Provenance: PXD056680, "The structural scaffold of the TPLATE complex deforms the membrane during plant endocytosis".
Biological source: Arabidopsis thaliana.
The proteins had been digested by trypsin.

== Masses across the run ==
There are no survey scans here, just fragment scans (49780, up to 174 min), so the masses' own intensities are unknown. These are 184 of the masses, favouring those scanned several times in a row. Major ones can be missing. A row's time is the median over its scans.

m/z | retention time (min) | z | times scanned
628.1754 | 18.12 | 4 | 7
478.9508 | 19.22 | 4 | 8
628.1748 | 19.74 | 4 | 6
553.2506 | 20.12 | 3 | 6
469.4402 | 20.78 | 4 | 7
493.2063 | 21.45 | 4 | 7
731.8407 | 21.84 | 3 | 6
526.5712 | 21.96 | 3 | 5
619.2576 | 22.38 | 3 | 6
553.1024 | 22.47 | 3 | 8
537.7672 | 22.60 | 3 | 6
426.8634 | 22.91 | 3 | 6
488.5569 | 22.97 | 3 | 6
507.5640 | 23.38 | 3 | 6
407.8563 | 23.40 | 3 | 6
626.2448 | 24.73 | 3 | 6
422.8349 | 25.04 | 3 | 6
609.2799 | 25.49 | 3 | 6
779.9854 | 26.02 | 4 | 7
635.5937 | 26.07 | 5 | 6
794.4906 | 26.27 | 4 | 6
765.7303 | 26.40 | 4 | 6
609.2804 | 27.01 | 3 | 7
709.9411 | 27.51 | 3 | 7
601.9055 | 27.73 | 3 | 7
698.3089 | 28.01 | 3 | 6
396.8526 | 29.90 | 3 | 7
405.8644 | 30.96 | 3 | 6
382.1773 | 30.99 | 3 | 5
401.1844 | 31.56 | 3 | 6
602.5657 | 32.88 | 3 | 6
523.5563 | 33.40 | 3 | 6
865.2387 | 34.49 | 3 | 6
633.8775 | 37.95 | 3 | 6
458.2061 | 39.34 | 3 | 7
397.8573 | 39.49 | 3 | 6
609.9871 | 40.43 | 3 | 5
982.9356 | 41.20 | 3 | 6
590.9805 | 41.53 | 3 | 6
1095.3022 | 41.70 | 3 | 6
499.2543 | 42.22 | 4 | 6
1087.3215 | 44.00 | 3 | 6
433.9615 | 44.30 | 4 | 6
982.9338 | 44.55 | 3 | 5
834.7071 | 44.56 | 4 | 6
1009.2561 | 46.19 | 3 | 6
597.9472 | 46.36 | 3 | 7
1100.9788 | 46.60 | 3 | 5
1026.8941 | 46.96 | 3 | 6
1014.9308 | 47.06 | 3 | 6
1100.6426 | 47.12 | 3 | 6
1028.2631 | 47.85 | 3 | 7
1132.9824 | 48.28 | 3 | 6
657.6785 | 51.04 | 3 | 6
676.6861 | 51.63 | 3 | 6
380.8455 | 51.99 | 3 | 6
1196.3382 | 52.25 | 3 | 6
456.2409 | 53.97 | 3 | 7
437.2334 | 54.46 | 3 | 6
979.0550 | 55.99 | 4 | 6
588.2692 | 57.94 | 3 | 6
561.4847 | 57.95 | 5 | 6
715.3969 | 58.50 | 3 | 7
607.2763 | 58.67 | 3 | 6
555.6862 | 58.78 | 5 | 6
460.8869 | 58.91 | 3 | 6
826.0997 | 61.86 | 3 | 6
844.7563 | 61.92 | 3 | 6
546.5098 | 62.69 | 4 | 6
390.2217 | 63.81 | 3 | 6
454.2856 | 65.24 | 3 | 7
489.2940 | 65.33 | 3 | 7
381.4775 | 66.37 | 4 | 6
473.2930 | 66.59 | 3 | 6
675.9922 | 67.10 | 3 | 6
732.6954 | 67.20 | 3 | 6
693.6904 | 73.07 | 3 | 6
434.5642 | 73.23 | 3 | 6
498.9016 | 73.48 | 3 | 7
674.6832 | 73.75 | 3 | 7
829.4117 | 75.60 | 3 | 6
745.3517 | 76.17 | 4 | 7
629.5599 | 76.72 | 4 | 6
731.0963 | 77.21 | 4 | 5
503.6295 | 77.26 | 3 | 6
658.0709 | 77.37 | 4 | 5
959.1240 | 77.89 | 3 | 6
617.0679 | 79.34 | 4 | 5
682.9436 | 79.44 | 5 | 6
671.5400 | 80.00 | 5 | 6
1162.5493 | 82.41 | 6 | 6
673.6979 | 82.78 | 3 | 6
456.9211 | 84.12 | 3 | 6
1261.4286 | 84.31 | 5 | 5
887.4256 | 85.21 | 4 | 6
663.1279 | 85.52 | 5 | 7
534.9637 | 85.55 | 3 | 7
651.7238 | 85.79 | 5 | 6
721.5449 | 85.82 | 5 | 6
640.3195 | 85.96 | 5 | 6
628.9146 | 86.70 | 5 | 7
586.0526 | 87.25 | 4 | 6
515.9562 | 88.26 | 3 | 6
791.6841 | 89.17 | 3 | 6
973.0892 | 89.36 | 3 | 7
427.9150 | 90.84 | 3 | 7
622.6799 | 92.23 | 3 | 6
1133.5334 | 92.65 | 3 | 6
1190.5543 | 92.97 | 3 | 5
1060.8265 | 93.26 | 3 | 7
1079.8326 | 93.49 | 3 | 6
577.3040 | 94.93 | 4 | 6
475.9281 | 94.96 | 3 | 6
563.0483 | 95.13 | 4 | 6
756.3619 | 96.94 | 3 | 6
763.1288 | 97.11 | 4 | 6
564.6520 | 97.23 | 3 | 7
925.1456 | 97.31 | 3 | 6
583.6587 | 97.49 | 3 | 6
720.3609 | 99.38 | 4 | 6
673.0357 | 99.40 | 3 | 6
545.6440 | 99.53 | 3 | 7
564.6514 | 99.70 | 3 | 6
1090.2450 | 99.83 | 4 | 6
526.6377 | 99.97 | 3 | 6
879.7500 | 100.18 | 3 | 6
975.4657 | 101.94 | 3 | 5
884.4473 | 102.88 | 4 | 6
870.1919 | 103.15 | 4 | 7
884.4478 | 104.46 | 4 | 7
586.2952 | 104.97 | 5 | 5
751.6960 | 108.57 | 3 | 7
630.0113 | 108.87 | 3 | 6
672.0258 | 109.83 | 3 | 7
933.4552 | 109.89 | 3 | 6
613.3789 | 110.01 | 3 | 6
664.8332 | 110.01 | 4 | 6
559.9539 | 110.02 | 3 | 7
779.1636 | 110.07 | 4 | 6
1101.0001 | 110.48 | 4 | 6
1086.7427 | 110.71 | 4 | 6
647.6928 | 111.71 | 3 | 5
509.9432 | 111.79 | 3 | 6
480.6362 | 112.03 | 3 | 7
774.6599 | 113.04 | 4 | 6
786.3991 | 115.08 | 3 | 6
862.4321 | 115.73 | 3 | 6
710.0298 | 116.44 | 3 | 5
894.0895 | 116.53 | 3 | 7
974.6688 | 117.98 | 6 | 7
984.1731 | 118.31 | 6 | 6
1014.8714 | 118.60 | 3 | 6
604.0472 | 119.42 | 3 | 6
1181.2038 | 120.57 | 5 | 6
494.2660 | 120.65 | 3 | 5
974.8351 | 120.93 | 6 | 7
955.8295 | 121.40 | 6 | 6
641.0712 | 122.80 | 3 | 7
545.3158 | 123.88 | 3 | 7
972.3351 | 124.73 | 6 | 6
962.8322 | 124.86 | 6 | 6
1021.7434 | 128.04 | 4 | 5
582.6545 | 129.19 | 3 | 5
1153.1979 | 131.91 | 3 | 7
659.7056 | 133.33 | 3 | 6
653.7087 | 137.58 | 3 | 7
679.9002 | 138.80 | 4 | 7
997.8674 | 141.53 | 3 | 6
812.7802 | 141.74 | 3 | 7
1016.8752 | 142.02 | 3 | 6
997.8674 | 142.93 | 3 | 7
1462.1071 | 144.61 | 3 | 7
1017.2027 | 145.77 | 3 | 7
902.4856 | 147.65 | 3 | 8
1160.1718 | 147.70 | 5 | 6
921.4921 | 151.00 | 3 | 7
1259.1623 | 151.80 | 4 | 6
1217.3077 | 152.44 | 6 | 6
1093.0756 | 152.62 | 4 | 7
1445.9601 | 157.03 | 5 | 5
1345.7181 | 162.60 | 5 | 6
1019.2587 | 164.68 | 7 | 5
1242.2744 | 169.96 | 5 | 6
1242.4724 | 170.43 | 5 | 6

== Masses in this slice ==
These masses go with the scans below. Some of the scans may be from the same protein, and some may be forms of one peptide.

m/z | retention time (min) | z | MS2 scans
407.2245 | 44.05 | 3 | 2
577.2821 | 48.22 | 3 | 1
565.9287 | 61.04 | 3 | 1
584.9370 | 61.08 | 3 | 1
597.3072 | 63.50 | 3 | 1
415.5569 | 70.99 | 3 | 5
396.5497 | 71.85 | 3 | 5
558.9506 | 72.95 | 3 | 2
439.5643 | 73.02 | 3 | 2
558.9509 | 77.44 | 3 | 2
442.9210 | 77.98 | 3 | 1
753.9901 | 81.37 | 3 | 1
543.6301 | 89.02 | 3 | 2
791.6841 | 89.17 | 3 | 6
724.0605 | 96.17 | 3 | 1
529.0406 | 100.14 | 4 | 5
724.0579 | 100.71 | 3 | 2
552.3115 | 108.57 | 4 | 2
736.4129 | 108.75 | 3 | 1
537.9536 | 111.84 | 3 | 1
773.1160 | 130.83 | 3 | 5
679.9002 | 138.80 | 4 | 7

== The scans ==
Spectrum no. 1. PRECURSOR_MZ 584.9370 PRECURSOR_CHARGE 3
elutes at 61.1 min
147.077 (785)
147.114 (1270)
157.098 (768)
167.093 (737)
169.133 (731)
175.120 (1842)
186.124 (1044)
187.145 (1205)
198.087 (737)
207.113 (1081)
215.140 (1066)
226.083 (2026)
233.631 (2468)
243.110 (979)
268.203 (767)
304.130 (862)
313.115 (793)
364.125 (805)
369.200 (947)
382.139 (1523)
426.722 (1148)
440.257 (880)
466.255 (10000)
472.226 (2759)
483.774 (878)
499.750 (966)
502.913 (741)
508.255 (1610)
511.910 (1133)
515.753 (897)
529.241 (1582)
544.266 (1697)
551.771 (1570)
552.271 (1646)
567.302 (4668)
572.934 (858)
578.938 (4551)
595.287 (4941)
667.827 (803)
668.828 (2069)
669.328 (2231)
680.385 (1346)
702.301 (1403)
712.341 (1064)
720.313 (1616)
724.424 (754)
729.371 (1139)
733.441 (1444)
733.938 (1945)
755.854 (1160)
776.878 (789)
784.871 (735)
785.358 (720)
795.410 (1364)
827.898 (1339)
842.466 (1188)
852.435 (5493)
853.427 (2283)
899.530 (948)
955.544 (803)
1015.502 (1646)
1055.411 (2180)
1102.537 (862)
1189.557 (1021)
Fragment assignments: 175.12: y1+, 187.15: int LT-CO, 215.14: int LT, 226.08: b2-NH3+, 233.63: y3++, 243.11: b2+, 313.12: b3-NH3+, 369.20: y2+, 426.72: y7++, 466.26: y3+, 508.26: y8++, 551.77: y9++, 552.27: y9++ isotope, 567.30: y4+, 578.94: precursor-H2O+++, 595.29: y10++, 668.83: y11++, 669.33: y11++ isotope, 680.39: y5+, 712.34: y12++, 755.85: y13++, 795.41: y6+, 852.44: y7+, 1015.50: y8+, 1055.41: b10-H2O+, 1102.54: y9+, 1189.56: y10+
Best hit: QNSSFSSYGDLTPH[Carbamidomethyl]R
Estimated probability: 90%

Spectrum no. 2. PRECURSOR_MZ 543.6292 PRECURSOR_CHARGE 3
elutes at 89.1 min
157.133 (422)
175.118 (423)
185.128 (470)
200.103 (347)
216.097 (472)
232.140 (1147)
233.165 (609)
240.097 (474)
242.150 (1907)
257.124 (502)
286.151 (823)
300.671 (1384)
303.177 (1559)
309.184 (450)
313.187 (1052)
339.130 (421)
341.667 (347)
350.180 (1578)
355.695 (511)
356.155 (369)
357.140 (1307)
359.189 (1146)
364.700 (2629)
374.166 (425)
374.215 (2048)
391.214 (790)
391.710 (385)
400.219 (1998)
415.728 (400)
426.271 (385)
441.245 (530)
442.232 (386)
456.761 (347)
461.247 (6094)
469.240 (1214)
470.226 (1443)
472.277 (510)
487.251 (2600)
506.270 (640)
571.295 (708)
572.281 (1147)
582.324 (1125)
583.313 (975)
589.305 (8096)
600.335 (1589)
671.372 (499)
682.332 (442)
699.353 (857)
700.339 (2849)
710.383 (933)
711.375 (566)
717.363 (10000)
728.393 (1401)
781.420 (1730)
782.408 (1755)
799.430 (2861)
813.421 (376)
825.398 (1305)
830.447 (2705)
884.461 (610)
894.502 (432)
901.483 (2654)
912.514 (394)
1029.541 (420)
Fragment assignments: 157.13: int AL-CO, 175.12: y1+, 185.13: int AL, 200.10: int QA, 216.10: b2+, 232.14: y2+, 242.15: int LQ, 257.12: int QQ, 286.15: y3-NH3+, 303.18: y3+, 313.19: int LQA, 350.18: y7-H2O++, 356.16: b4-H2O+, 357.14: b4-NH3+, 359.19: y7++, 374.17: b4+, 374.22: y4+, 415.73: y8++, 426.27: int ALLQ, 441.25: int QALQ, 461.25: y5+, 469.24: b5-H2O+, 470.23: b5-NH3+, 487.25: b5+, 506.27: y10-H2O++, 571.30: y6-H2O+, 572.28: y6-NH3+, 582.32: b6-H2O+, 583.31: b6-NH3+, 589.31: y6+, 600.34: b6+, 699.35: y7-H2O+, 700.34: y7-NH3+, 710.38: b7-H2O+, 717.36: y7+, 728.39: b7+, 781.42: b8-H2O+, 782.41: b8-NH3+, 799.43: b8+, 813.42: y8-NH3+, 830.45: y8+, 884.46: y9-NH3+, 894.50: b9-H2O+, 901.48: y9+, 912.51: b9+, 1029.54: y10+
Best hit: QSSALLQALQQSAAGR
Estimated probability: 99%

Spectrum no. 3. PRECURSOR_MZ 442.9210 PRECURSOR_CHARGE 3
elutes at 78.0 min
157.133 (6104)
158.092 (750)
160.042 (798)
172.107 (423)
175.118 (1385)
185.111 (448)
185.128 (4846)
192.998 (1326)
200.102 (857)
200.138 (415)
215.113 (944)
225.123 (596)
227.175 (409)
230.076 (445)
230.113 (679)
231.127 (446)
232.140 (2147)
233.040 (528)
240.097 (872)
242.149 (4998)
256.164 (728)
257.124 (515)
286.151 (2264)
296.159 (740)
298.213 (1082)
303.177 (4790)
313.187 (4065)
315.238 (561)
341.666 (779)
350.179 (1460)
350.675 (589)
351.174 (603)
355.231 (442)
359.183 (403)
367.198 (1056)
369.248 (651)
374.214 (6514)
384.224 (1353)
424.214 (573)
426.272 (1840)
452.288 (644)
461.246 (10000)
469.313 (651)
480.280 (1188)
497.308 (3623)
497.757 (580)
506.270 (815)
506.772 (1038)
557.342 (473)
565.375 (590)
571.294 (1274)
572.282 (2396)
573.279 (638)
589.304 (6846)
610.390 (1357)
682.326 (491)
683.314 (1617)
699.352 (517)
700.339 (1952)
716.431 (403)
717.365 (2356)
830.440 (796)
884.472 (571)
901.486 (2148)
Against scan 2, this peptide measures about 302.12 Da lighter. The peaks in common include scan 2's y3+, y4+, y5+, y6+, y7+, y7++, y8+ and y9+. Shifted by that mass: that scan's b5+ to 185.13 (b2+ here), b6+ to 298.21 (b3+ here), b7+ to 426.27 (b4+ here), b8+ to 497.31 (b5+ here), b9+ to 610.39 (b6+ here).
Fragment assignments: 157.13: a2+, 158.09: y1-NH3+, 172.11: int QA-CO, 175.12: y1+, 185.13: b2+, 200.10: int QA, 215.11: y2-NH3+, 227.18: int LL, 230.11: int SAA, 231.13: y5++, 232.14: y2+, 242.15: int LQ, 257.12: int QQ, 286.15: y3-NH3+, 298.21: b3+, 303.18: y3+, 313.19: int LQA, 350.18: y7-H2O++, 350.68: y7-NH3++, 355.23: int LLQ, 359.18: y7++, 374.21: y4+, 426.27: b4+, 461.25: y5+, 469.31: a5+, 480.28: b5-NH3+, 497.31: b5+, 506.27: y10-H2O++, 506.77: y10-H2O++ isotope, 571.29: y6-H2O+, 572.28: y6-NH3+, 589.30: y6+, 610.39: b6+, 699.35: y7-H2O+, 700.34: y7-NH3+, 717.37: y7+, 830.44: y8+, 901.49: y9+
Best hit: ALLQALQQSAAGR
Estimated probability: 99%

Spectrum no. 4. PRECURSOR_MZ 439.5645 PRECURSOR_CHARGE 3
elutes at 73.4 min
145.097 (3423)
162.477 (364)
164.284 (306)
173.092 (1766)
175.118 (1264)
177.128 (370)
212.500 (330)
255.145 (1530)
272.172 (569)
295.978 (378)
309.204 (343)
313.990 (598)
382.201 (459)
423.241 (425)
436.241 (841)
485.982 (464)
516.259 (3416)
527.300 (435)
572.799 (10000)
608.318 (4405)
Fragment assignments: 145.10: a2+, 173.09: b2+, 382.20: y9+++, 436.24: y7++, 516.26: y8++, 572.80: y9++, 608.32: y10++
Best hit: TALC[Carbamidomethyl]VHLFARE
Estimated probability: 85%

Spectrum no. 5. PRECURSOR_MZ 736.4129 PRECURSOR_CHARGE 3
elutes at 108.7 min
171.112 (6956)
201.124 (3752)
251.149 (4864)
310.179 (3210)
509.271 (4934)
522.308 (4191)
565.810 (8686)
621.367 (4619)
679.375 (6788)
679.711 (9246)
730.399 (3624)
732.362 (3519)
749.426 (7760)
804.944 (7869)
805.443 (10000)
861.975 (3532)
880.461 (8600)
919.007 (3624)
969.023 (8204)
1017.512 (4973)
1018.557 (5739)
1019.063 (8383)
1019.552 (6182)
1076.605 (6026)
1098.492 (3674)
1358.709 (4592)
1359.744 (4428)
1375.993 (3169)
Fragment assignments: 171.11: b2+, 201.12: int VT, 251.15: int LH, 509.27: y8++, 522.31: y4+, 565.81: y9++, 621.37: y5+, 679.38: y17+++, 679.71: y17+++ isotope, 730.40: precursor-NH3+++, 749.43: y6+, 804.94: y13++, 805.44: y13++ isotope, 880.46: y7+, 969.02: y16++, 1017.51: y8+, 1018.56: y17++, 1019.06: y17++ isotope, 1076.61: b10+, 1358.71: y11+
Best hit: AVVTNLHLLDLHMQVSLFR with an M+1 precursor
Estimated probability: 99%

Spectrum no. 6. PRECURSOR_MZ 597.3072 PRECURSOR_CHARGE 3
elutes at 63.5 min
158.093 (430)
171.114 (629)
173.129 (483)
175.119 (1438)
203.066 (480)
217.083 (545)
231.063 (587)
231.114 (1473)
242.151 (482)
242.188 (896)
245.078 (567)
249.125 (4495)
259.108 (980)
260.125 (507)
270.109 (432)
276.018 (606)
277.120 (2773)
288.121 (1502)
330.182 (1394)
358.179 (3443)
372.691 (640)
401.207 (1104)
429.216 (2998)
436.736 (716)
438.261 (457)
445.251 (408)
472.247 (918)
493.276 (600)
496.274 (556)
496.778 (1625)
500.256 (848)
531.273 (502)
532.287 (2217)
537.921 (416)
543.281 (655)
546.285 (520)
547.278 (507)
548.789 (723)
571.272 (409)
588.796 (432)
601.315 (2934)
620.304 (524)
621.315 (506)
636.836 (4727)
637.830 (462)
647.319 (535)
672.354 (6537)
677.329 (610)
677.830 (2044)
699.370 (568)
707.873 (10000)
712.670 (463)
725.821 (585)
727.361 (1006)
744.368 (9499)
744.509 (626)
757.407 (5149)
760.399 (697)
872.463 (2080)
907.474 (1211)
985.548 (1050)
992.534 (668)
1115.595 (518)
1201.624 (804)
Fragment assignments: 158.09: y1-NH3+, 171.11: int VA, 175.12: y1+, 203.07: int DS, 217.08: int SE, 242.15: int VAA, 242.19: int LK, 249.13: a2+, 259.11: b2-H2O+, 270.11: int ASE-H2O, 277.12: b2+, 288.12: int ASE, 358.18: b3-H2O+, 372.69: y7++, 401.21: int ASEL, 429.22: b4-H2O+, 436.74: y8++, 445.25: y4+, 472.25: y14+++, 493.28: y9++, 500.26: b5-H2O+, 532.29: y5+, 548.79: y10-H2O++, 601.32: y11++, 621.32: b12-NH3++, 636.84: y12++, 647.32: y6+, 672.35: y13++, 707.87: y14++, 744.37: y7+, 757.41: y15++, 872.46: y8+, 985.55: y9+, 1201.62: y11+
Best hit: EFVAAASELKPDSGVNR
Estimated probability: 99%

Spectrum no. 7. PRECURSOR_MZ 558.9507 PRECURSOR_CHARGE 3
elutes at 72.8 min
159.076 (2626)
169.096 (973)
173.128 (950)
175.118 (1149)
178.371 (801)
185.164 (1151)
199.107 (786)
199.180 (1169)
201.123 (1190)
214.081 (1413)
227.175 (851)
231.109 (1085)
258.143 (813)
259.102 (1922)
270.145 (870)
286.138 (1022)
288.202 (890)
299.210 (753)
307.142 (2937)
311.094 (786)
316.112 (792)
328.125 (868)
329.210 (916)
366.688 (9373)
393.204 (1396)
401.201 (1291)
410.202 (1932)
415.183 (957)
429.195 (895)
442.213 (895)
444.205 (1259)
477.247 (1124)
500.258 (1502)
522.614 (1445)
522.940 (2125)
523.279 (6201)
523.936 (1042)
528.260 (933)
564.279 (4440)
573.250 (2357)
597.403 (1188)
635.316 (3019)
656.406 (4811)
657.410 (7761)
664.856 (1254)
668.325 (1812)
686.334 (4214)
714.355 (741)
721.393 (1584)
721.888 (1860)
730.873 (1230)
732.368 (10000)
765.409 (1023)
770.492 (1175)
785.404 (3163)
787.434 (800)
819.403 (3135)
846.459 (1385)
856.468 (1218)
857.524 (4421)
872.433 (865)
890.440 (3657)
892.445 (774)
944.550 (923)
Fragment assignments: 159.08: b2+, 169.10: int PA, 258.14: b3+, 286.14: int VE[Carbamidomethyl], 307.14: y2+, 316.11: int E[Carbamidomethyl]E, 366.69: y7++, 401.20: y8-H2O++, 410.20: y8++, 415.18: int VE[Carbamidomethyl]E, 429.20: int E[Carbamidomethyl]EI, 444.21: b4+, 477.25: y4+, 528.26: int VE[Carbamidomethyl]EI, 564.28: y5+, 573.25: b5+, 635.32: y6+, 668.33: b6-H2O+, 686.33: b6+, 714.36: y7-H2O+, 732.37: y7+, 785.40: b7+, 819.40: y8+, 872.43: y9-H2O+, 890.44: y9+
Best hit: SAVE[Carbamidomethyl]EIVASPASAVC[Carbamidomethyl]K
Estimated probability: 65%
Lower-ranked matches: SAVEE[Carbamidomethyl]IVASPASAVC[Carbamidomethyl]K (prob. 5%)

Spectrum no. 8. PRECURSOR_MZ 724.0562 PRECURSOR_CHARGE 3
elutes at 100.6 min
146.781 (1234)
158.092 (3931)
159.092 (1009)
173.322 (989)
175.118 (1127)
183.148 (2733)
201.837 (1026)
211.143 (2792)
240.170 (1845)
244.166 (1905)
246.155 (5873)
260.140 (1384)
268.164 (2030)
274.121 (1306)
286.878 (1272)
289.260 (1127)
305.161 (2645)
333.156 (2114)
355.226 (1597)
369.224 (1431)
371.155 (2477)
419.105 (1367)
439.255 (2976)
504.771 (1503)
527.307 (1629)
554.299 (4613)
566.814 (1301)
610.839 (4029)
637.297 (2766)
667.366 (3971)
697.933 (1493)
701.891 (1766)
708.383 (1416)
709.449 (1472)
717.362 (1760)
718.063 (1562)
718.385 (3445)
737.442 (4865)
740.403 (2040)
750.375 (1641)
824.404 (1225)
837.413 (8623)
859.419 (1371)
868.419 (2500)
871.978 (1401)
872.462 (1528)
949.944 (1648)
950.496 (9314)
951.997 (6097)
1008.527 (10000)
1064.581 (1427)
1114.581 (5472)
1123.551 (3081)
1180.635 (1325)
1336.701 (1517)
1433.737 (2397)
Fragment assignments: 158.09: y1-NH3+, 175.12: y1+, 183.15: int PL-CO, 211.14: int PL, 246.16: y2+, 268.16: int LPG, 369.22: b6++, 371.16: int PGTD, 527.31: b4+, 554.30: b10++, 610.84: b11++, 637.30: y5+, 701.89: b13-H2O++, 709.45: a6+, 717.36: y13++, 718.06: precursor-H2O+++, 718.39: precursor-NH3+++, 737.44: b6+, 750.38: y6+, 837.41: y7+, 950.50: y8+, 1433.74: y13+
Best hit: [Carbamidomethyl]-RGQKPLPGTDIISLFEDAR
Estimated probability: 50%
Lower-ranked matches: RGQK[Carbamidomethyl]PLPGTDIISLFEDAR (prob. 15%)

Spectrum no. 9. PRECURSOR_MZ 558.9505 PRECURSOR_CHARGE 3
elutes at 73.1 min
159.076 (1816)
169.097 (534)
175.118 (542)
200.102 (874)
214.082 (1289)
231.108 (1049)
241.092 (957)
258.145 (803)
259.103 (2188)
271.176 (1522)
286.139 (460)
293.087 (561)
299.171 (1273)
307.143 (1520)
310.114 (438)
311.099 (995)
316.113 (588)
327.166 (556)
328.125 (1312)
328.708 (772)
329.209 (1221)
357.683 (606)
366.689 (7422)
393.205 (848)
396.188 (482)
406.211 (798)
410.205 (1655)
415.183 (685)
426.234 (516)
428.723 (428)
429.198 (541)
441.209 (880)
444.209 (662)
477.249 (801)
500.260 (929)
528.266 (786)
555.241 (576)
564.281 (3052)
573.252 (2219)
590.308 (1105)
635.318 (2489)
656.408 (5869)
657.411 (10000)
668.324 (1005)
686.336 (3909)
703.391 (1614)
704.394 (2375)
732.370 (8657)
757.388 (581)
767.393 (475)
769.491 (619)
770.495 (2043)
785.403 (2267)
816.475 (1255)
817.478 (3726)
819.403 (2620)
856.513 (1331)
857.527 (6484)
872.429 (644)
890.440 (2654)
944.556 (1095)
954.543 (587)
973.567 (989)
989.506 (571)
Fragment assignments: 159.08: b2+, 169.10: int PA, 258.15: b3+, 286.14: int VE[Carbamidomethyl], 307.14: y2+, 316.11: int E[Carbamidomethyl]E, 327.17: int ASPA, 357.68: y7-H2O++, 366.69: y7++, 406.21: y3+, 410.21: y8++, 415.18: int VE[Carbamidomethyl]E, 426.23: int PASAV, 429.20: int E[Carbamidomethyl]EI, 444.21: b4+, 477.25: y4+, 528.27: int VE[Carbamidomethyl]EI, 555.24: b5-H2O+, 564.28: y5+, 573.25: b5+, 635.32: y6+, 668.32: b6-H2O+, 686.34: b6+, 732.37: y7+, 767.39: b7-H2O+, 785.40: b7+, 819.40: y8+, 872.43: y9-H2O+, 890.44: y9+, 989.51: y10+
Best hit: SAVE[Carbamidomethyl]EIVASPASAVC[Carbamidomethyl]K
Estimated probability: 80%
Lower-ranked matches: SAVEE[Carbamidomethyl]IVASPASAVC[Carbamidomethyl]K (prob. 5%)

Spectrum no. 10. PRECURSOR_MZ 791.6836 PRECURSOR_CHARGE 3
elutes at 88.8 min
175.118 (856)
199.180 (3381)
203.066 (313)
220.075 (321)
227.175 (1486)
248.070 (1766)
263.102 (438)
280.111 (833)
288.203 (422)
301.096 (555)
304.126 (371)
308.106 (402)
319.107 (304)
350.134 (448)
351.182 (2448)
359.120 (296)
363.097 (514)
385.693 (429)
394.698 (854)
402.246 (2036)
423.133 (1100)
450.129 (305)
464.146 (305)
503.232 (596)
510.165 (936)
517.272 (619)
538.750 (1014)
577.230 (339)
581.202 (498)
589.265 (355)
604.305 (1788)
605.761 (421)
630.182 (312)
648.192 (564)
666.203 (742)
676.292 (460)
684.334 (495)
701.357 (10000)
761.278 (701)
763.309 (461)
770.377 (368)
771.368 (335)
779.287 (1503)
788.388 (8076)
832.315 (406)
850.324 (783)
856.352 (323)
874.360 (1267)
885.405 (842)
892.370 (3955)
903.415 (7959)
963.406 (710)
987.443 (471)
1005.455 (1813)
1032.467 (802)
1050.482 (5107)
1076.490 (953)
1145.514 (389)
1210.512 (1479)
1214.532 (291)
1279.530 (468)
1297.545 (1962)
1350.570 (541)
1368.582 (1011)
Fragment assignments: 175.12: y1+, 199.18: a2+, 203.07: int SD, 220.08: int C[Carbamidomethyl]S-CO, 227.18: b2+, 248.07: int C[Carbamidomethyl]S, 263.10: int FD, 280.11: int C[Carbamidomethyl]F-CO, 288.20: y2+, 301.10: int ASC[Carbamidomethyl]-H2O, 308.11: int C[Carbamidomethyl]F, 319.11: int ASC[Carbamidomethyl], 350.13: int FDS, 351.18: y6++, 363.10: int SDC[Carbamidomethyl], 385.69: y7-H2O++, 394.70: y7++, 402.25: y3+, 423.13: int C[Carbamidomethyl]FD, 450.13: int SDC[Carbamidomethyl]S, 464.15: int C[Carbamidomethyl]SSE, 510.17: int SC[Carbamidomethyl]FD, 517.27: y4+, 589.27: b5+, 604.31: y5+, 605.76: y10++, 676.29: b6+, 684.33: y6-NH3+, 701.36: y6+, 770.38: y7-H2O+, 771.37: y7-NH3+, 788.39: y7+, 874.36: b8-H2O+, 885.41: y8-H2O+, 892.37: b8+, 903.42: y8+, 987.44: b9-H2O+, 1005.46: b9+, 1032.47: y9-H2O+, 1050.48: y9+, 1076.49: b10+, 1145.51: b11-H2O+, 1210.51: y10+, 1279.53: y11-H2O+, 1297.55: y11+, 1350.57: y12-H2O+, 1368.58: y12+
Best hit: LISDC[Carbamidomethyl]SSEIASC[Carbamidomethyl]FDSPSDNLR
Estimated probability: 99%

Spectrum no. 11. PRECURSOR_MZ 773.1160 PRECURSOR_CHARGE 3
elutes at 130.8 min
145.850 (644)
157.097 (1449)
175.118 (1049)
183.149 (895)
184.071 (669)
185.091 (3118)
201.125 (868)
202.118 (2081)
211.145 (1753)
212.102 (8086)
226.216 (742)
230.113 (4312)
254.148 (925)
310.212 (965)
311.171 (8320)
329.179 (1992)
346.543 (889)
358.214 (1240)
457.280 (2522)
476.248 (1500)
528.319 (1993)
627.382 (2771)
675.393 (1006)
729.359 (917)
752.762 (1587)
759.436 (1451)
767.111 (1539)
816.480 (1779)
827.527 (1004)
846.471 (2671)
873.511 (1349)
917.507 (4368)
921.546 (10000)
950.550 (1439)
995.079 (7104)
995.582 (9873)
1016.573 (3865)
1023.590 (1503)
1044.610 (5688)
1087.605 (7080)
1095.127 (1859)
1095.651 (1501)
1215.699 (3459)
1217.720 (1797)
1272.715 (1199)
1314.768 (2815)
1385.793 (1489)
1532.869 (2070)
Fragment assignments: 175.12: y1+, 183.15: int PL-CO, 202.12: a2+, 211.15: int PL, 212.10: b2-H2O+, 230.11: b2+, 310.21: int PLV, 311.17: b3-H2O+, 329.18: b3+, 358.21: int FPL, 457.28: int VFPL, 476.25: b4+, 528.32: int PLVFA, 627.38: int PLVFAV, 759.44: y7+, 767.11: precursor-H2O+++, 816.48: y16++, 846.47: y8+, 917.51: y9+, 921.55: y18++, 995.08: y19++, 995.58: y19++ isotope, 1016.57: y10+, 1044.61: y20++, 1087.61: y11+, 1095.13: y21++, 1215.70: y12+, 1314.77: y13+, 1385.79: y14+, 1532.87: y15+
Best hit: [Carbamidomethyl]-ATVFPLVFAVKAVASGSVEVIR
Estimated probability: 85%

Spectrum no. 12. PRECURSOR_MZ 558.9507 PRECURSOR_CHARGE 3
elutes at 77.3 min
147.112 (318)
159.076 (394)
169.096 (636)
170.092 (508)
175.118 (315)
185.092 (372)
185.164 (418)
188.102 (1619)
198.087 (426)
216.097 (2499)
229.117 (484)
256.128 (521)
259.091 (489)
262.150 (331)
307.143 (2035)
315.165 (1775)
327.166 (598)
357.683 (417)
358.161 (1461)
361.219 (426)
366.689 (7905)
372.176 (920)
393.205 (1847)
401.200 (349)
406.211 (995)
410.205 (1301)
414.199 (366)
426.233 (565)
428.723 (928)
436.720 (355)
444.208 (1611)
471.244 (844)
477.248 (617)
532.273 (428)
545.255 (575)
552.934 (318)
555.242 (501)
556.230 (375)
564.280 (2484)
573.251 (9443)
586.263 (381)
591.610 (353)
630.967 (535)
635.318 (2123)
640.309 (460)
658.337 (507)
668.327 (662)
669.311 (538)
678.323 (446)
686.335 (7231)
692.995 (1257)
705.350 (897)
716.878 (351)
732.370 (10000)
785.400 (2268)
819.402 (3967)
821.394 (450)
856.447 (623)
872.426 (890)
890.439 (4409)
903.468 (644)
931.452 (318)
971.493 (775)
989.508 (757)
Fragment assignments: 147.11: y1+, 159.08: int AS, 169.10: int PA, 185.09: int SP, 188.10: a2+, 198.09: b2-H2O+, 216.10: b2+, 229.12: int VE, 256.13: int ASP, 259.09: int EE, 307.14: y2+, 315.17: b3+, 327.17: int ASPA, 357.68: y7-H2O++, 358.16: int VEE, 366.69: y7++, 372.18: int EEI, 401.20: y8-H2O++, 406.21: y3+, 410.21: y8++, 426.23: int PASAV, 436.72: y9-H2O++, 444.21: b4+, 471.24: int VEEI, 477.25: y4+, 545.26: a5+, 555.24: b5-H2O+, 564.28: y5+, 573.25: b5+, 586.26: int PASAVC[Carbamidomethyl], 635.32: y6+, 658.34: a6+, 668.33: b6-H2O+, 686.34: b6+, 732.37: y7+, 785.40: b7+, 819.40: y8+, 856.45: b8+, 872.43: y9-H2O+, 890.44: y9+, 971.49: y10-H2O+, 989.51: y10+
Best hit: [Carbamidomethyl]-SAVEEIVASPASAVC[Carbamidomethyl]K
Estimated probability: 70%

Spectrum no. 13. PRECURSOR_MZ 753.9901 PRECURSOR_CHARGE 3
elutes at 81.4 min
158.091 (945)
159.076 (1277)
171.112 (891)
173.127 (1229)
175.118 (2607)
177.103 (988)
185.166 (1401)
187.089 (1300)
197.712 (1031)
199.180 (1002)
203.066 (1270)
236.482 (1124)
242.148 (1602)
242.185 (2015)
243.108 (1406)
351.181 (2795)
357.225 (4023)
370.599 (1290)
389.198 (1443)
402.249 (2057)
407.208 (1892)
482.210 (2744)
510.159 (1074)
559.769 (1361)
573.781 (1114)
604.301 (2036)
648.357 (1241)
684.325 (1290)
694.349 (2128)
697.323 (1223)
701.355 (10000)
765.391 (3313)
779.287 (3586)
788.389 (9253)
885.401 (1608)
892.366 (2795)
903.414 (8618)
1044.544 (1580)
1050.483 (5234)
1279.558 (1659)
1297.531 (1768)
Relative to scan 10, the neutral mass is about 113.08 Da lighter. The peaks in common include that scan's y3+, y5+, y6+, y6++, y7+, y8+, y9+ and y11+. Shifted by that mass: that scan's b8+ to 779.29 (b7+ here), b9+ to 892.37 (b8+ here).
Fragment assignments: 158.09: y1-NH3+, 159.08: int AS, 173.13: a2+, 175.12: y1+, 203.07: int SD, 351.18: y6++, 402.25: y3+, 604.30: y5+, 684.33: y6-NH3+, 701.36: y6+, 779.29: b7+, 788.39: y7+, 885.40: y8-H2O+, 892.37: b8+, 903.41: y8+, 1050.48: y9+, 1297.53: y11+
Best hit: ISDC[Carbamidomethyl]SSEIASC[Carbamidomethyl]FDSPSDNLR
Estimated probability: 99%

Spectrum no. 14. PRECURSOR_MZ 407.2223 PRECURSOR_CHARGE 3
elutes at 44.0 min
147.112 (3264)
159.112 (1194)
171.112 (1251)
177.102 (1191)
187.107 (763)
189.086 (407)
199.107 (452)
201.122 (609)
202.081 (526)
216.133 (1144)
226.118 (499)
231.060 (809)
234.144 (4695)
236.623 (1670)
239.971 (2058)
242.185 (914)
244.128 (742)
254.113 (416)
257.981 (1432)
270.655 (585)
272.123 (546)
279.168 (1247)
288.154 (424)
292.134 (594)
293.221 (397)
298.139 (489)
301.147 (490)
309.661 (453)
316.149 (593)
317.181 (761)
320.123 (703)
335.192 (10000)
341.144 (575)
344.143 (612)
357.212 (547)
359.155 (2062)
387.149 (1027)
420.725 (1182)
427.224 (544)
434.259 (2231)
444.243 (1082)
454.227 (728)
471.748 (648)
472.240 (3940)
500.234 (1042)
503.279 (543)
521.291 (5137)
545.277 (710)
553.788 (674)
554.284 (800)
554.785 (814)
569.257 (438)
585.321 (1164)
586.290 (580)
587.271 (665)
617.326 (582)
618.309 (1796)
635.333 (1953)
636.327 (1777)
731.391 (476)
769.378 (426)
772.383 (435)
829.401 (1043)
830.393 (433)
Fragment assignments: 147.11: y1+, 159.11: int SV-CO, 187.11: int SV, 189.09: int TS, 201.12: int VT, 202.08: int NS, 216.13: y2-H2O+, 231.06: int DD, 234.14: y2+, 236.62: b4++, 242.19: b2+, 244.13: int KD, 288.15: int SVT, 317.18: y3-H2O+, 335.19: y3+, 344.14: int DDL, 357.21: b3+, 359.16: int KDD, 434.26: y4+, 444.24: a4+, 454.23: b4-H2O+, 472.24: b4+, 503.28: y5-H2O+, 521.29: y5+, 545.28: y10-NH3++, 553.79: y10++, 585.32: b5+, 617.33: y6-H2O+, 618.31: y6-NH3+, 635.33: y6+, 731.39: y7-NH3+
Best hit: IKDDLNSVTSK
Estimated probability: 99%

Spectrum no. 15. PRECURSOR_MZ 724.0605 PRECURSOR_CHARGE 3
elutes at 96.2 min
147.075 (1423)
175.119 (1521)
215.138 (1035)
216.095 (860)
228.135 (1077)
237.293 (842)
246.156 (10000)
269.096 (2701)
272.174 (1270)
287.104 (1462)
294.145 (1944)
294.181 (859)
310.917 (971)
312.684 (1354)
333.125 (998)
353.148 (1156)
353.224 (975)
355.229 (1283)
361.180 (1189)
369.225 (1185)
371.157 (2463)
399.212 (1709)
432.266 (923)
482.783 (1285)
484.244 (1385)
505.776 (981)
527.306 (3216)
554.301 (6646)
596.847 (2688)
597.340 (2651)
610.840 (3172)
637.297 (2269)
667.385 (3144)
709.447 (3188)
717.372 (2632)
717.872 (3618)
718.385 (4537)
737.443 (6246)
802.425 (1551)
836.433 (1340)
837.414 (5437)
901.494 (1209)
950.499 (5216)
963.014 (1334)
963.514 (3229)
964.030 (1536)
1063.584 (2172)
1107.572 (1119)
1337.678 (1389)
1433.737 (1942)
Fragment assignments: 175.12: y1+, 246.16: y2+, 312.68: b5++, 361.18: y3+, 369.23: b6++, 371.16: int PGTD, 399.21: b3+, 484.24: int PGTDI, 527.31: b4+, 554.30: b10++, 610.84: b11++, 637.30: y5+, 667.39: b12++, 709.45: a6+, 717.37: y13++, 717.87: y13++ isotope, 718.39: precursor-NH3+++, 737.44: b6+, 837.41: y7+, 950.50: y8+, 963.01: b17++, 1063.58: y9+, 1433.74: y13+
Best hit: [Carbamidomethyl]-RGQKPLPGTDIISLFEDAR
Estimated probability: 70%

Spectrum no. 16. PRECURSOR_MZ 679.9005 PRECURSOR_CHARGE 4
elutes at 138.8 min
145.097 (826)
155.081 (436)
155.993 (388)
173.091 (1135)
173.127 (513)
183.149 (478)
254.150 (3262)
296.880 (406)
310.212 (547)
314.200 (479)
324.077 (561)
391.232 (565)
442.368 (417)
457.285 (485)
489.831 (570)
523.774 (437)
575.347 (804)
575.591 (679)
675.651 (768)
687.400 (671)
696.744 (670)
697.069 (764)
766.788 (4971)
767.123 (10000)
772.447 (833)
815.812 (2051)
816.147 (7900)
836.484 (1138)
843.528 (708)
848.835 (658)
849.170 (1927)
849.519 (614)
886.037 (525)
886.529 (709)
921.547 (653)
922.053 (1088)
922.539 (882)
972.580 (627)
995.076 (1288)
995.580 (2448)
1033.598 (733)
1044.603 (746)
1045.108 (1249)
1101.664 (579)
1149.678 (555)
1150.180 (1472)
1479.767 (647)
Fragment assignments: 145.10: a2+, 155.08: b2-H2O+, 173.09: b2+, 254.15: b3-H2O+, 310.21: int PLV, 457.29: y4-H2O+, 675.65: precursor-NH3++++, 687.40: y13++, 696.74: y20+++, 766.79: y22+++, 767.12: y22+++ isotope, 772.45: y15++, 815.81: y23+++, 836.48: y16++, 843.53: y7+, 848.84: y24+++, 849.17: y24+++ isotope, 886.04: y17++, 921.55: y18++, 922.05: y18++ isotope, 972.58: y8+, 995.08: y19++, 995.58: y19++ isotope, 1044.60: y20++, 1045.11: y20++ isotope, 1149.68: y22++, 1150.18: y22++ isotope
Best hit: ATVFPLVFAVKAVASGSVEVIRQLSK
Estimated probability: 90%

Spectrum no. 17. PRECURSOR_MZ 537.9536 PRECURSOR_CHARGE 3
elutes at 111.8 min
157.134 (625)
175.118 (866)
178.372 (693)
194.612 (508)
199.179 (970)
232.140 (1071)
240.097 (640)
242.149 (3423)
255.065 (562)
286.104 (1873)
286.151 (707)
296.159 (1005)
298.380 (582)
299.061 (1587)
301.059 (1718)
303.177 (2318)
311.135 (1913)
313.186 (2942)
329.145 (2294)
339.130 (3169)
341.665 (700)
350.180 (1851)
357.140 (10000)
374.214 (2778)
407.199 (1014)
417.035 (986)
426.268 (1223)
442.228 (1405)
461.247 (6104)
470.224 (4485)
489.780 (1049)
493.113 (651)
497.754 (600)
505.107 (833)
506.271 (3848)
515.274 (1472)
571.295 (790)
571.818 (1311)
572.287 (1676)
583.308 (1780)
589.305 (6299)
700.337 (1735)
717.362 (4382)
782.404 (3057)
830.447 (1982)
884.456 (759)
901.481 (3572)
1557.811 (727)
Compared with scan 2, this peptide measures about 17.03 Da lighter. Shared peaks include that scan's y2+, y3+, y4+, y5+, y6+, y7+, y8+ and y9+. Shifted by that mass: scan 2's b4+ to 357.14, b5+ to 470.22, b6+ to 583.31, b8+ to 782.40.
Fragment assignments: 175.12: y1+, 232.14: y2+, 242.15: int LQ, 286.10: b3+, 286.15: y3-NH3+, 303.18: y3+, 313.19: int LQA, 329.15: a4+, 339.13: b4-H2O+, 350.18: y7-H2O++, 357.14: b4+, 374.21: y4+, 426.27: int ALLQ, 442.23: a5+, 461.25: y5+, 470.22: b5+, 506.27: y10-H2O++, 515.27: y10++, 571.30: y6-H2O+, 571.82: y11++, 583.31: b6+, 589.31: y6+, 700.34: y7-NH3+, 717.36: y7+, 782.40: b8+, 830.45: y8+, 884.46: y9-NH3+, 901.48: y9+
Best hit: [Gln->pyro-Glu]-QSSALLQALQQSAAGR
Estimated probability: 99%

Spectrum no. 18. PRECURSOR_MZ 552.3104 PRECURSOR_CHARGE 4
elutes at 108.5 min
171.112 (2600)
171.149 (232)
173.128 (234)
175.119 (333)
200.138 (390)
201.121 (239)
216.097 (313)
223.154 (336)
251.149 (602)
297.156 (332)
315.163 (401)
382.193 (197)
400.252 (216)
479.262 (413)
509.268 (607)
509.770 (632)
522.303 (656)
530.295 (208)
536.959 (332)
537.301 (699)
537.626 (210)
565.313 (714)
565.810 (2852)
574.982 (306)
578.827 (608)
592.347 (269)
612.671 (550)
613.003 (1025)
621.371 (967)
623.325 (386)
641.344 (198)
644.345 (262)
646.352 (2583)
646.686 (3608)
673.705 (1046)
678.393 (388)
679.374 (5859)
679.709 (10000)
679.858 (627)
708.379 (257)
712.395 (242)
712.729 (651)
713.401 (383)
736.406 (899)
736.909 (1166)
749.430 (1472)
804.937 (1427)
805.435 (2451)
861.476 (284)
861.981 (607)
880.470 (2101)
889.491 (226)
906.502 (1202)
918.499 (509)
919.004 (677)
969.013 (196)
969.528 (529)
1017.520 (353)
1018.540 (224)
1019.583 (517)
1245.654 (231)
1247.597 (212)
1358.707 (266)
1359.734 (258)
Fragment assignments: 171.11: b2+, 173.13: int VT-CO, 175.12: y1+, 201.12: int VT, 216.10: int TN, 223.15: int LH-CO, 251.15: int LH, 297.16: int VTN-H2O, 315.16: int VTN, 382.19: int LHM, 479.26: int HLLD, 509.27: y8++, 509.77: y8++ isotope, 522.30: y4+, 530.30: b10-NH3++, 536.96: y13+++, 565.81: y9++, 612.67: y15+++, 613.00: y15+++ isotope, 621.37: y5+, 623.33: y10++, 646.35: y16+++, 646.69: y16+++ isotope, 679.37: y17+++, 679.71: y17+++ isotope, 679.86: y11++, 712.40: y18+++, 736.41: y12++, 736.91: y12++ isotope, 749.43: y6+, 804.94: y13++, 805.44: y13++ isotope, 861.48: y14++, 880.47: y7+, 918.50: y15++, 919.00: y15++ isotope, 1017.52: y8+
Best hit: AVVTNLHLLDLHMQVSLFR
Estimated probability: 99%

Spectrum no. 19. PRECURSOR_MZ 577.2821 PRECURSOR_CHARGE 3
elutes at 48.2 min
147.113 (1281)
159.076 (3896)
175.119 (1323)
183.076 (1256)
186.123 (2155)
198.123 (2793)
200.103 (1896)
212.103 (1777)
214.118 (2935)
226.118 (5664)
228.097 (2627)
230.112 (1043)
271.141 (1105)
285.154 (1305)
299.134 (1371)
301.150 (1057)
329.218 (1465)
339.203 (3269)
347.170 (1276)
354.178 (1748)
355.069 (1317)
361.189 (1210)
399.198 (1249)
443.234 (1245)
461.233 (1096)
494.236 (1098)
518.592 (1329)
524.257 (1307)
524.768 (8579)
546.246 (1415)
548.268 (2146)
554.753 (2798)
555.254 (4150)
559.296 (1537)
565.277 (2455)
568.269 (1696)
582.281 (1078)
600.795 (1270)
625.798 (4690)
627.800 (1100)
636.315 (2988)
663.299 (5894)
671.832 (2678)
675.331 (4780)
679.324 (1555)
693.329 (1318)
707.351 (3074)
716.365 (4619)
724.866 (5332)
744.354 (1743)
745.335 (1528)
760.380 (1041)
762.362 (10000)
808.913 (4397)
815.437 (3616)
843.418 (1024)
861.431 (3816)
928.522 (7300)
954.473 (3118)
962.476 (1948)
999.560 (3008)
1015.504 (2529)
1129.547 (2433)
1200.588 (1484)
Fragment assignments: none made
Best hit: unknown

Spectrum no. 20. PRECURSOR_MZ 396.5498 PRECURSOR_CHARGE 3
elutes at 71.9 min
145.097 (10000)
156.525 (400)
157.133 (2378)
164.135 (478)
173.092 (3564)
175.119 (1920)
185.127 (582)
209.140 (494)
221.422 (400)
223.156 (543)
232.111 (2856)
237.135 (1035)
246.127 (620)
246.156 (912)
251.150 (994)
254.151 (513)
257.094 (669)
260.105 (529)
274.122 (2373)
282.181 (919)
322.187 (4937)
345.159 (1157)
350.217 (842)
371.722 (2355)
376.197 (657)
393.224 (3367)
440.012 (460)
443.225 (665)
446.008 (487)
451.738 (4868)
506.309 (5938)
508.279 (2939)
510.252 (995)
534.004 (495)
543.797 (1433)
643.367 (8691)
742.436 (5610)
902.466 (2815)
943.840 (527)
Relative to scan 4, this peptide measures about 129.04 Da lighter. The peaks in common include that scan's b2+. Shifted by that mass, divided by the ion's charge: that scan's y7++ to 371.72 (y6++ here), y8++ to 451.74 (y7++ here), y9++ to 508.28 (y8++ here), y10++ to 543.80 (y9++ here).
Fragment assignments: 145.10: a2+, 157.13: int AL-CO, 173.09: b2+, 175.12: y1+, 185.13: int AL, 209.14: int VH-CO, 223.16: int HL-CO, 232.11: int C[Carbamidomethyl]V-CO, 237.14: int VH, 246.13: int LC[Carbamidomethyl]-CO, 246.16: y2+, 251.15: int HL, 260.11: int C[Carbamidomethyl]V, 274.12: int LC[Carbamidomethyl], 322.19: y5++, 345.16: int ALC[Carbamidomethyl], 350.22: int VHL, 371.72: y6++, 376.20: y3-NH3+, 393.22: y3+, 443.23: y7-NH3++, 451.74: y7++, 506.31: y4+, 508.28: y8++, 510.25: int LC[Carbamidomethyl]VH, 543.80: y9++, 643.37: y5+, 742.44: y6+, 902.47: y7+
Best hit: TALC[Carbamidomethyl]VHLFAR
Estimated probability: 99%

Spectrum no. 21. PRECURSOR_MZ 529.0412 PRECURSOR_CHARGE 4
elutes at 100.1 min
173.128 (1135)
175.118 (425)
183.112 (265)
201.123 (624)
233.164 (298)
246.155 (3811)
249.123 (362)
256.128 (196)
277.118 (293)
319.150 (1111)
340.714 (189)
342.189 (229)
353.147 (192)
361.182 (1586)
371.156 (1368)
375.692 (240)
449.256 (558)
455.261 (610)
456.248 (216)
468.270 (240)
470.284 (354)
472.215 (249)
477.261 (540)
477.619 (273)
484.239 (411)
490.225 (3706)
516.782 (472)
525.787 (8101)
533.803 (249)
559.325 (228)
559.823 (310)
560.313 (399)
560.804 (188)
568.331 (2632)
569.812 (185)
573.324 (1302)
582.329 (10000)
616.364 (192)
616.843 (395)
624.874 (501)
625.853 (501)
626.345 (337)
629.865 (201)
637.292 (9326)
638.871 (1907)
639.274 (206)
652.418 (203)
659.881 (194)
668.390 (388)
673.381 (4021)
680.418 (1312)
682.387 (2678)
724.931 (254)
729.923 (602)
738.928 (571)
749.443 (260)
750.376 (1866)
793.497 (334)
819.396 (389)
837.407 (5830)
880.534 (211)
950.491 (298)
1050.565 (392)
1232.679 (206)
Fragment assignments: 173.13: int IS-CO, 175.12: y1+, 183.11: int IS-H2O, 201.12: int IS, 246.16: y2+, 249.12: int FE-CO, 256.13: int PGT, 277.12: int FE, 319.15: y5++, 340.71: b6++, 342.19: b3+, 361.18: y3+, 371.16: int PGTD, 375.69: y6++, 455.26: b13+++, 468.27: b9++, 470.28: b4+, 472.22: y4-H2O+, 484.24: int PGTDI, 490.23: y4+, 516.78: b10-H2O++, 525.79: b10++, 573.32: b11-H2O++, 582.33: b11++, 629.87: b12-H2O++, 637.29: y5+, 638.87: b12++, 673.38: b13-H2O++, 680.42: b6+, 682.39: b13++, 729.92: b14-H2O++, 738.93: b14++, 750.38: y6+, 819.40: y7-H2O+, 837.41: y7+, 950.49: y8+, 1050.57: b10+
Best hit: RGQKPLPGTDIISLFEDAR
Estimated probability: 99%

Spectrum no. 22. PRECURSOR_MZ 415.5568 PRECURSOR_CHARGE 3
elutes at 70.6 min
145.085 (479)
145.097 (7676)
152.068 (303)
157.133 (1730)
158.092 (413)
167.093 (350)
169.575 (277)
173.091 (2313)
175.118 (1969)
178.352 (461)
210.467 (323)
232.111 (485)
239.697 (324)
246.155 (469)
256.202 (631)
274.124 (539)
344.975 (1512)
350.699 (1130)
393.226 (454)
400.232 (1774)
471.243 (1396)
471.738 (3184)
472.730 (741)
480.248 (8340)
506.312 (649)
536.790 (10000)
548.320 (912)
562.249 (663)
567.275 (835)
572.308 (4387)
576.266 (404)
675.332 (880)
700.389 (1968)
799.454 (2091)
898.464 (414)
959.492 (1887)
Relative to scan 20, this peptide measures about 57.02 Da heavier. The peaks in common include scan 20's b2+, y1+, y2+, y3+ and y4+. Moved by the same mass, divided by the ion's charge: that scan's y5+ to 700.39, y5++ to 350.70, y6+ to 799.45, y6++ to 400.23, y7+ to 959.49.
Fragment assignments: 145.10: a2+, 158.09: y1-NH3+, 173.09: b2+, 175.12: y1+, 246.16: y2+, 274.12: int LC[Carbamidomethyl], 350.70: y5++, 393.23: y3+, 400.23: y6++, 471.74: y7-NH3++, 480.25: y7++, 506.31: y4+, 536.79: y8++, 567.28: int LC[Carbamidomethyl]VH[Carbamidomethyl], 572.31: y9++, 700.39: y5+, 799.45: y6+, 959.49: y7+
Best hit: TALC[Carbamidomethyl]VH[Carbamidomethyl]LFAR
Estimated probability: 90%

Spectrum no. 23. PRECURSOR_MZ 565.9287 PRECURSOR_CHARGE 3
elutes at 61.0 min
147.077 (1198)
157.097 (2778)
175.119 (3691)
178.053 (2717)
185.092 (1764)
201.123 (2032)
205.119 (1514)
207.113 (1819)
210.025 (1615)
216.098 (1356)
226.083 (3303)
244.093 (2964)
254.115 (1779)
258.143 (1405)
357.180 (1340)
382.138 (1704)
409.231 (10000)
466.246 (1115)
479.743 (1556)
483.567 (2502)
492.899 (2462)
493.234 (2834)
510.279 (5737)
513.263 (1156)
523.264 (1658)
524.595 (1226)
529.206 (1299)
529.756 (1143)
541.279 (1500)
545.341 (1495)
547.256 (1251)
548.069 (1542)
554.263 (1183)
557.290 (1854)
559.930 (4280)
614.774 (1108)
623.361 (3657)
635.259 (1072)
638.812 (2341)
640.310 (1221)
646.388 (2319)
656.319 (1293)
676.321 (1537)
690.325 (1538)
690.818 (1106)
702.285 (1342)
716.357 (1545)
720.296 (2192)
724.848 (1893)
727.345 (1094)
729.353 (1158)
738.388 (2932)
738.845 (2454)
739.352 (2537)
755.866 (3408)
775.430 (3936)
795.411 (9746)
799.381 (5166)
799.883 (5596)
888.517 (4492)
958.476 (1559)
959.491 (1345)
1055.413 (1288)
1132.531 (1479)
Compared with scan 1, the neutral mass is about 57.02 Da lighter. Shared peaks include that scan's y1+. Shifted by that mass, divided by the ion's charge: scan 1's y3+ to 409.23, y3++ to 205.12, y4+ to 510.28, y5+ to 623.36, y6+ to 738.39.
Fragment assignments: 175.12: y1+, 205.12: y3++, 226.08: b2-NH3+, 409.23: y3+, 479.74: y8++, 510.28: y4+, 523.26: y9++, 559.93: precursor-H2O+++, 623.36: y5+, 640.31: y11++, 720.30: b7-H2O+, 727.35: y13++, 738.39: y6+, 795.41: y7+, 958.48: y8+, 1055.41: b10-H2O+, 1132.53: y10+
Best hit: QNSSFSSYGDLTPHR
Estimated probability: 99%

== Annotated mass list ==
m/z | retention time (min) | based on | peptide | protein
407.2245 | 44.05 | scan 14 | IKDDLNSVTSK | TPLATE
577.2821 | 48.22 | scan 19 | unassigned | -
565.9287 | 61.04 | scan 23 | QNSSFSSYGDLTPHR | Regulator of Vps4 activity in the MVB pathway protein (A0A654EF48)
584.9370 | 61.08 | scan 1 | QNSSFSSYGDLTPH[Carbamidomethyl]R | Regulator of Vps4 activity in the MVB pathway protein (A0A654EF48)
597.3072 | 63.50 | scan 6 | EFVAAASELKPDSGVNR | Regulator of Vps4 activity in the MVB pathway protein (A0A654EF48)
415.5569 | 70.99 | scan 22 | TALC[Carbamidomethyl]VH[Carbamidomethyl]LFAR | TPLATE
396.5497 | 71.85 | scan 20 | TALC[Carbamidomethyl]VHLFAR | TPLATE
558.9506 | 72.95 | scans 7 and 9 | SAVE[Carbamidomethyl]EIVASPASAVC[Carbamidomethyl]K (site uncertain) | TPLATE
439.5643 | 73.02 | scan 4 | TALC[Carbamidomethyl]VHLFARE | TPLATE
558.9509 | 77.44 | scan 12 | [Carbamidomethyl]-SAVEEIVASPASAVC[Carbamidomethyl]K (uncertain) | TPLATE, if the peptide is right
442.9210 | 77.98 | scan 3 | ALLQALQQSAAGR | TPLATE
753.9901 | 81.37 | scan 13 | ISDC[Carbamidomethyl]SSEIASC[Carbamidomethyl]FDSPSDNLR | TPLATE
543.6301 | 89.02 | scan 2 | QSSALLQALQQSAAGR | TPLATE
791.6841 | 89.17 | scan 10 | LISDC[Carbamidomethyl]SSEIASC[Carbamidomethyl]FDSPSDNLR | TPLATE
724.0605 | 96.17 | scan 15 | [Carbamidomethyl]-RGQKPLPGTDIISLFEDAR (uncertain) | TPLATE, if the peptide is right
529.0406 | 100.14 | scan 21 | RGQKPLPGTDIISLFEDAR | TPLATE
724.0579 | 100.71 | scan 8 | [Carbamidomethyl]-RGQKPLPGTDIISLFEDAR (uncertain) | TPLATE, if the peptide is right
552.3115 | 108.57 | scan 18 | AVVTNLHLLDLHMQVSLFR | TPLATE
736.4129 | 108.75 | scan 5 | AVVTNLHLLDLHMQVSLFR with an M+1 precursor | TPLATE
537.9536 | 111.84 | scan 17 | [Gln->pyro-Glu]-QSSALLQALQQSAAGR | TPLATE
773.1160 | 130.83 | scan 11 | [Carbamidomethyl]-ATVFPLVFAVKAVASGSVEVIR | TPLATE
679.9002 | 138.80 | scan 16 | ATVFPLVFAVKAVASGSVEVIRQLSK | TPLATE

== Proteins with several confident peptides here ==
- Scans 1, 6 and 23: 2 peptides of Regulator of Vps4 activity in the MVB pathway protein (AN1_LOCUS3453, A0A654EF48). These scans cover residues 136-152 and 467-481 of its 619 residues.
- Scans 2, 3, 4, 5, 9, 10, 11, 13, 14, 16, 17, 18, 20, 21 and 22: 12 peptides of Protein TPLATE (TPLATE, F4J8D3). These scans cover residues 20-35, 43-58, 112-132, 250-275, 365-383, 408-418 and 422-451 of its 1176 residues. Scans 7, 8, 12 and 15 may belong here too.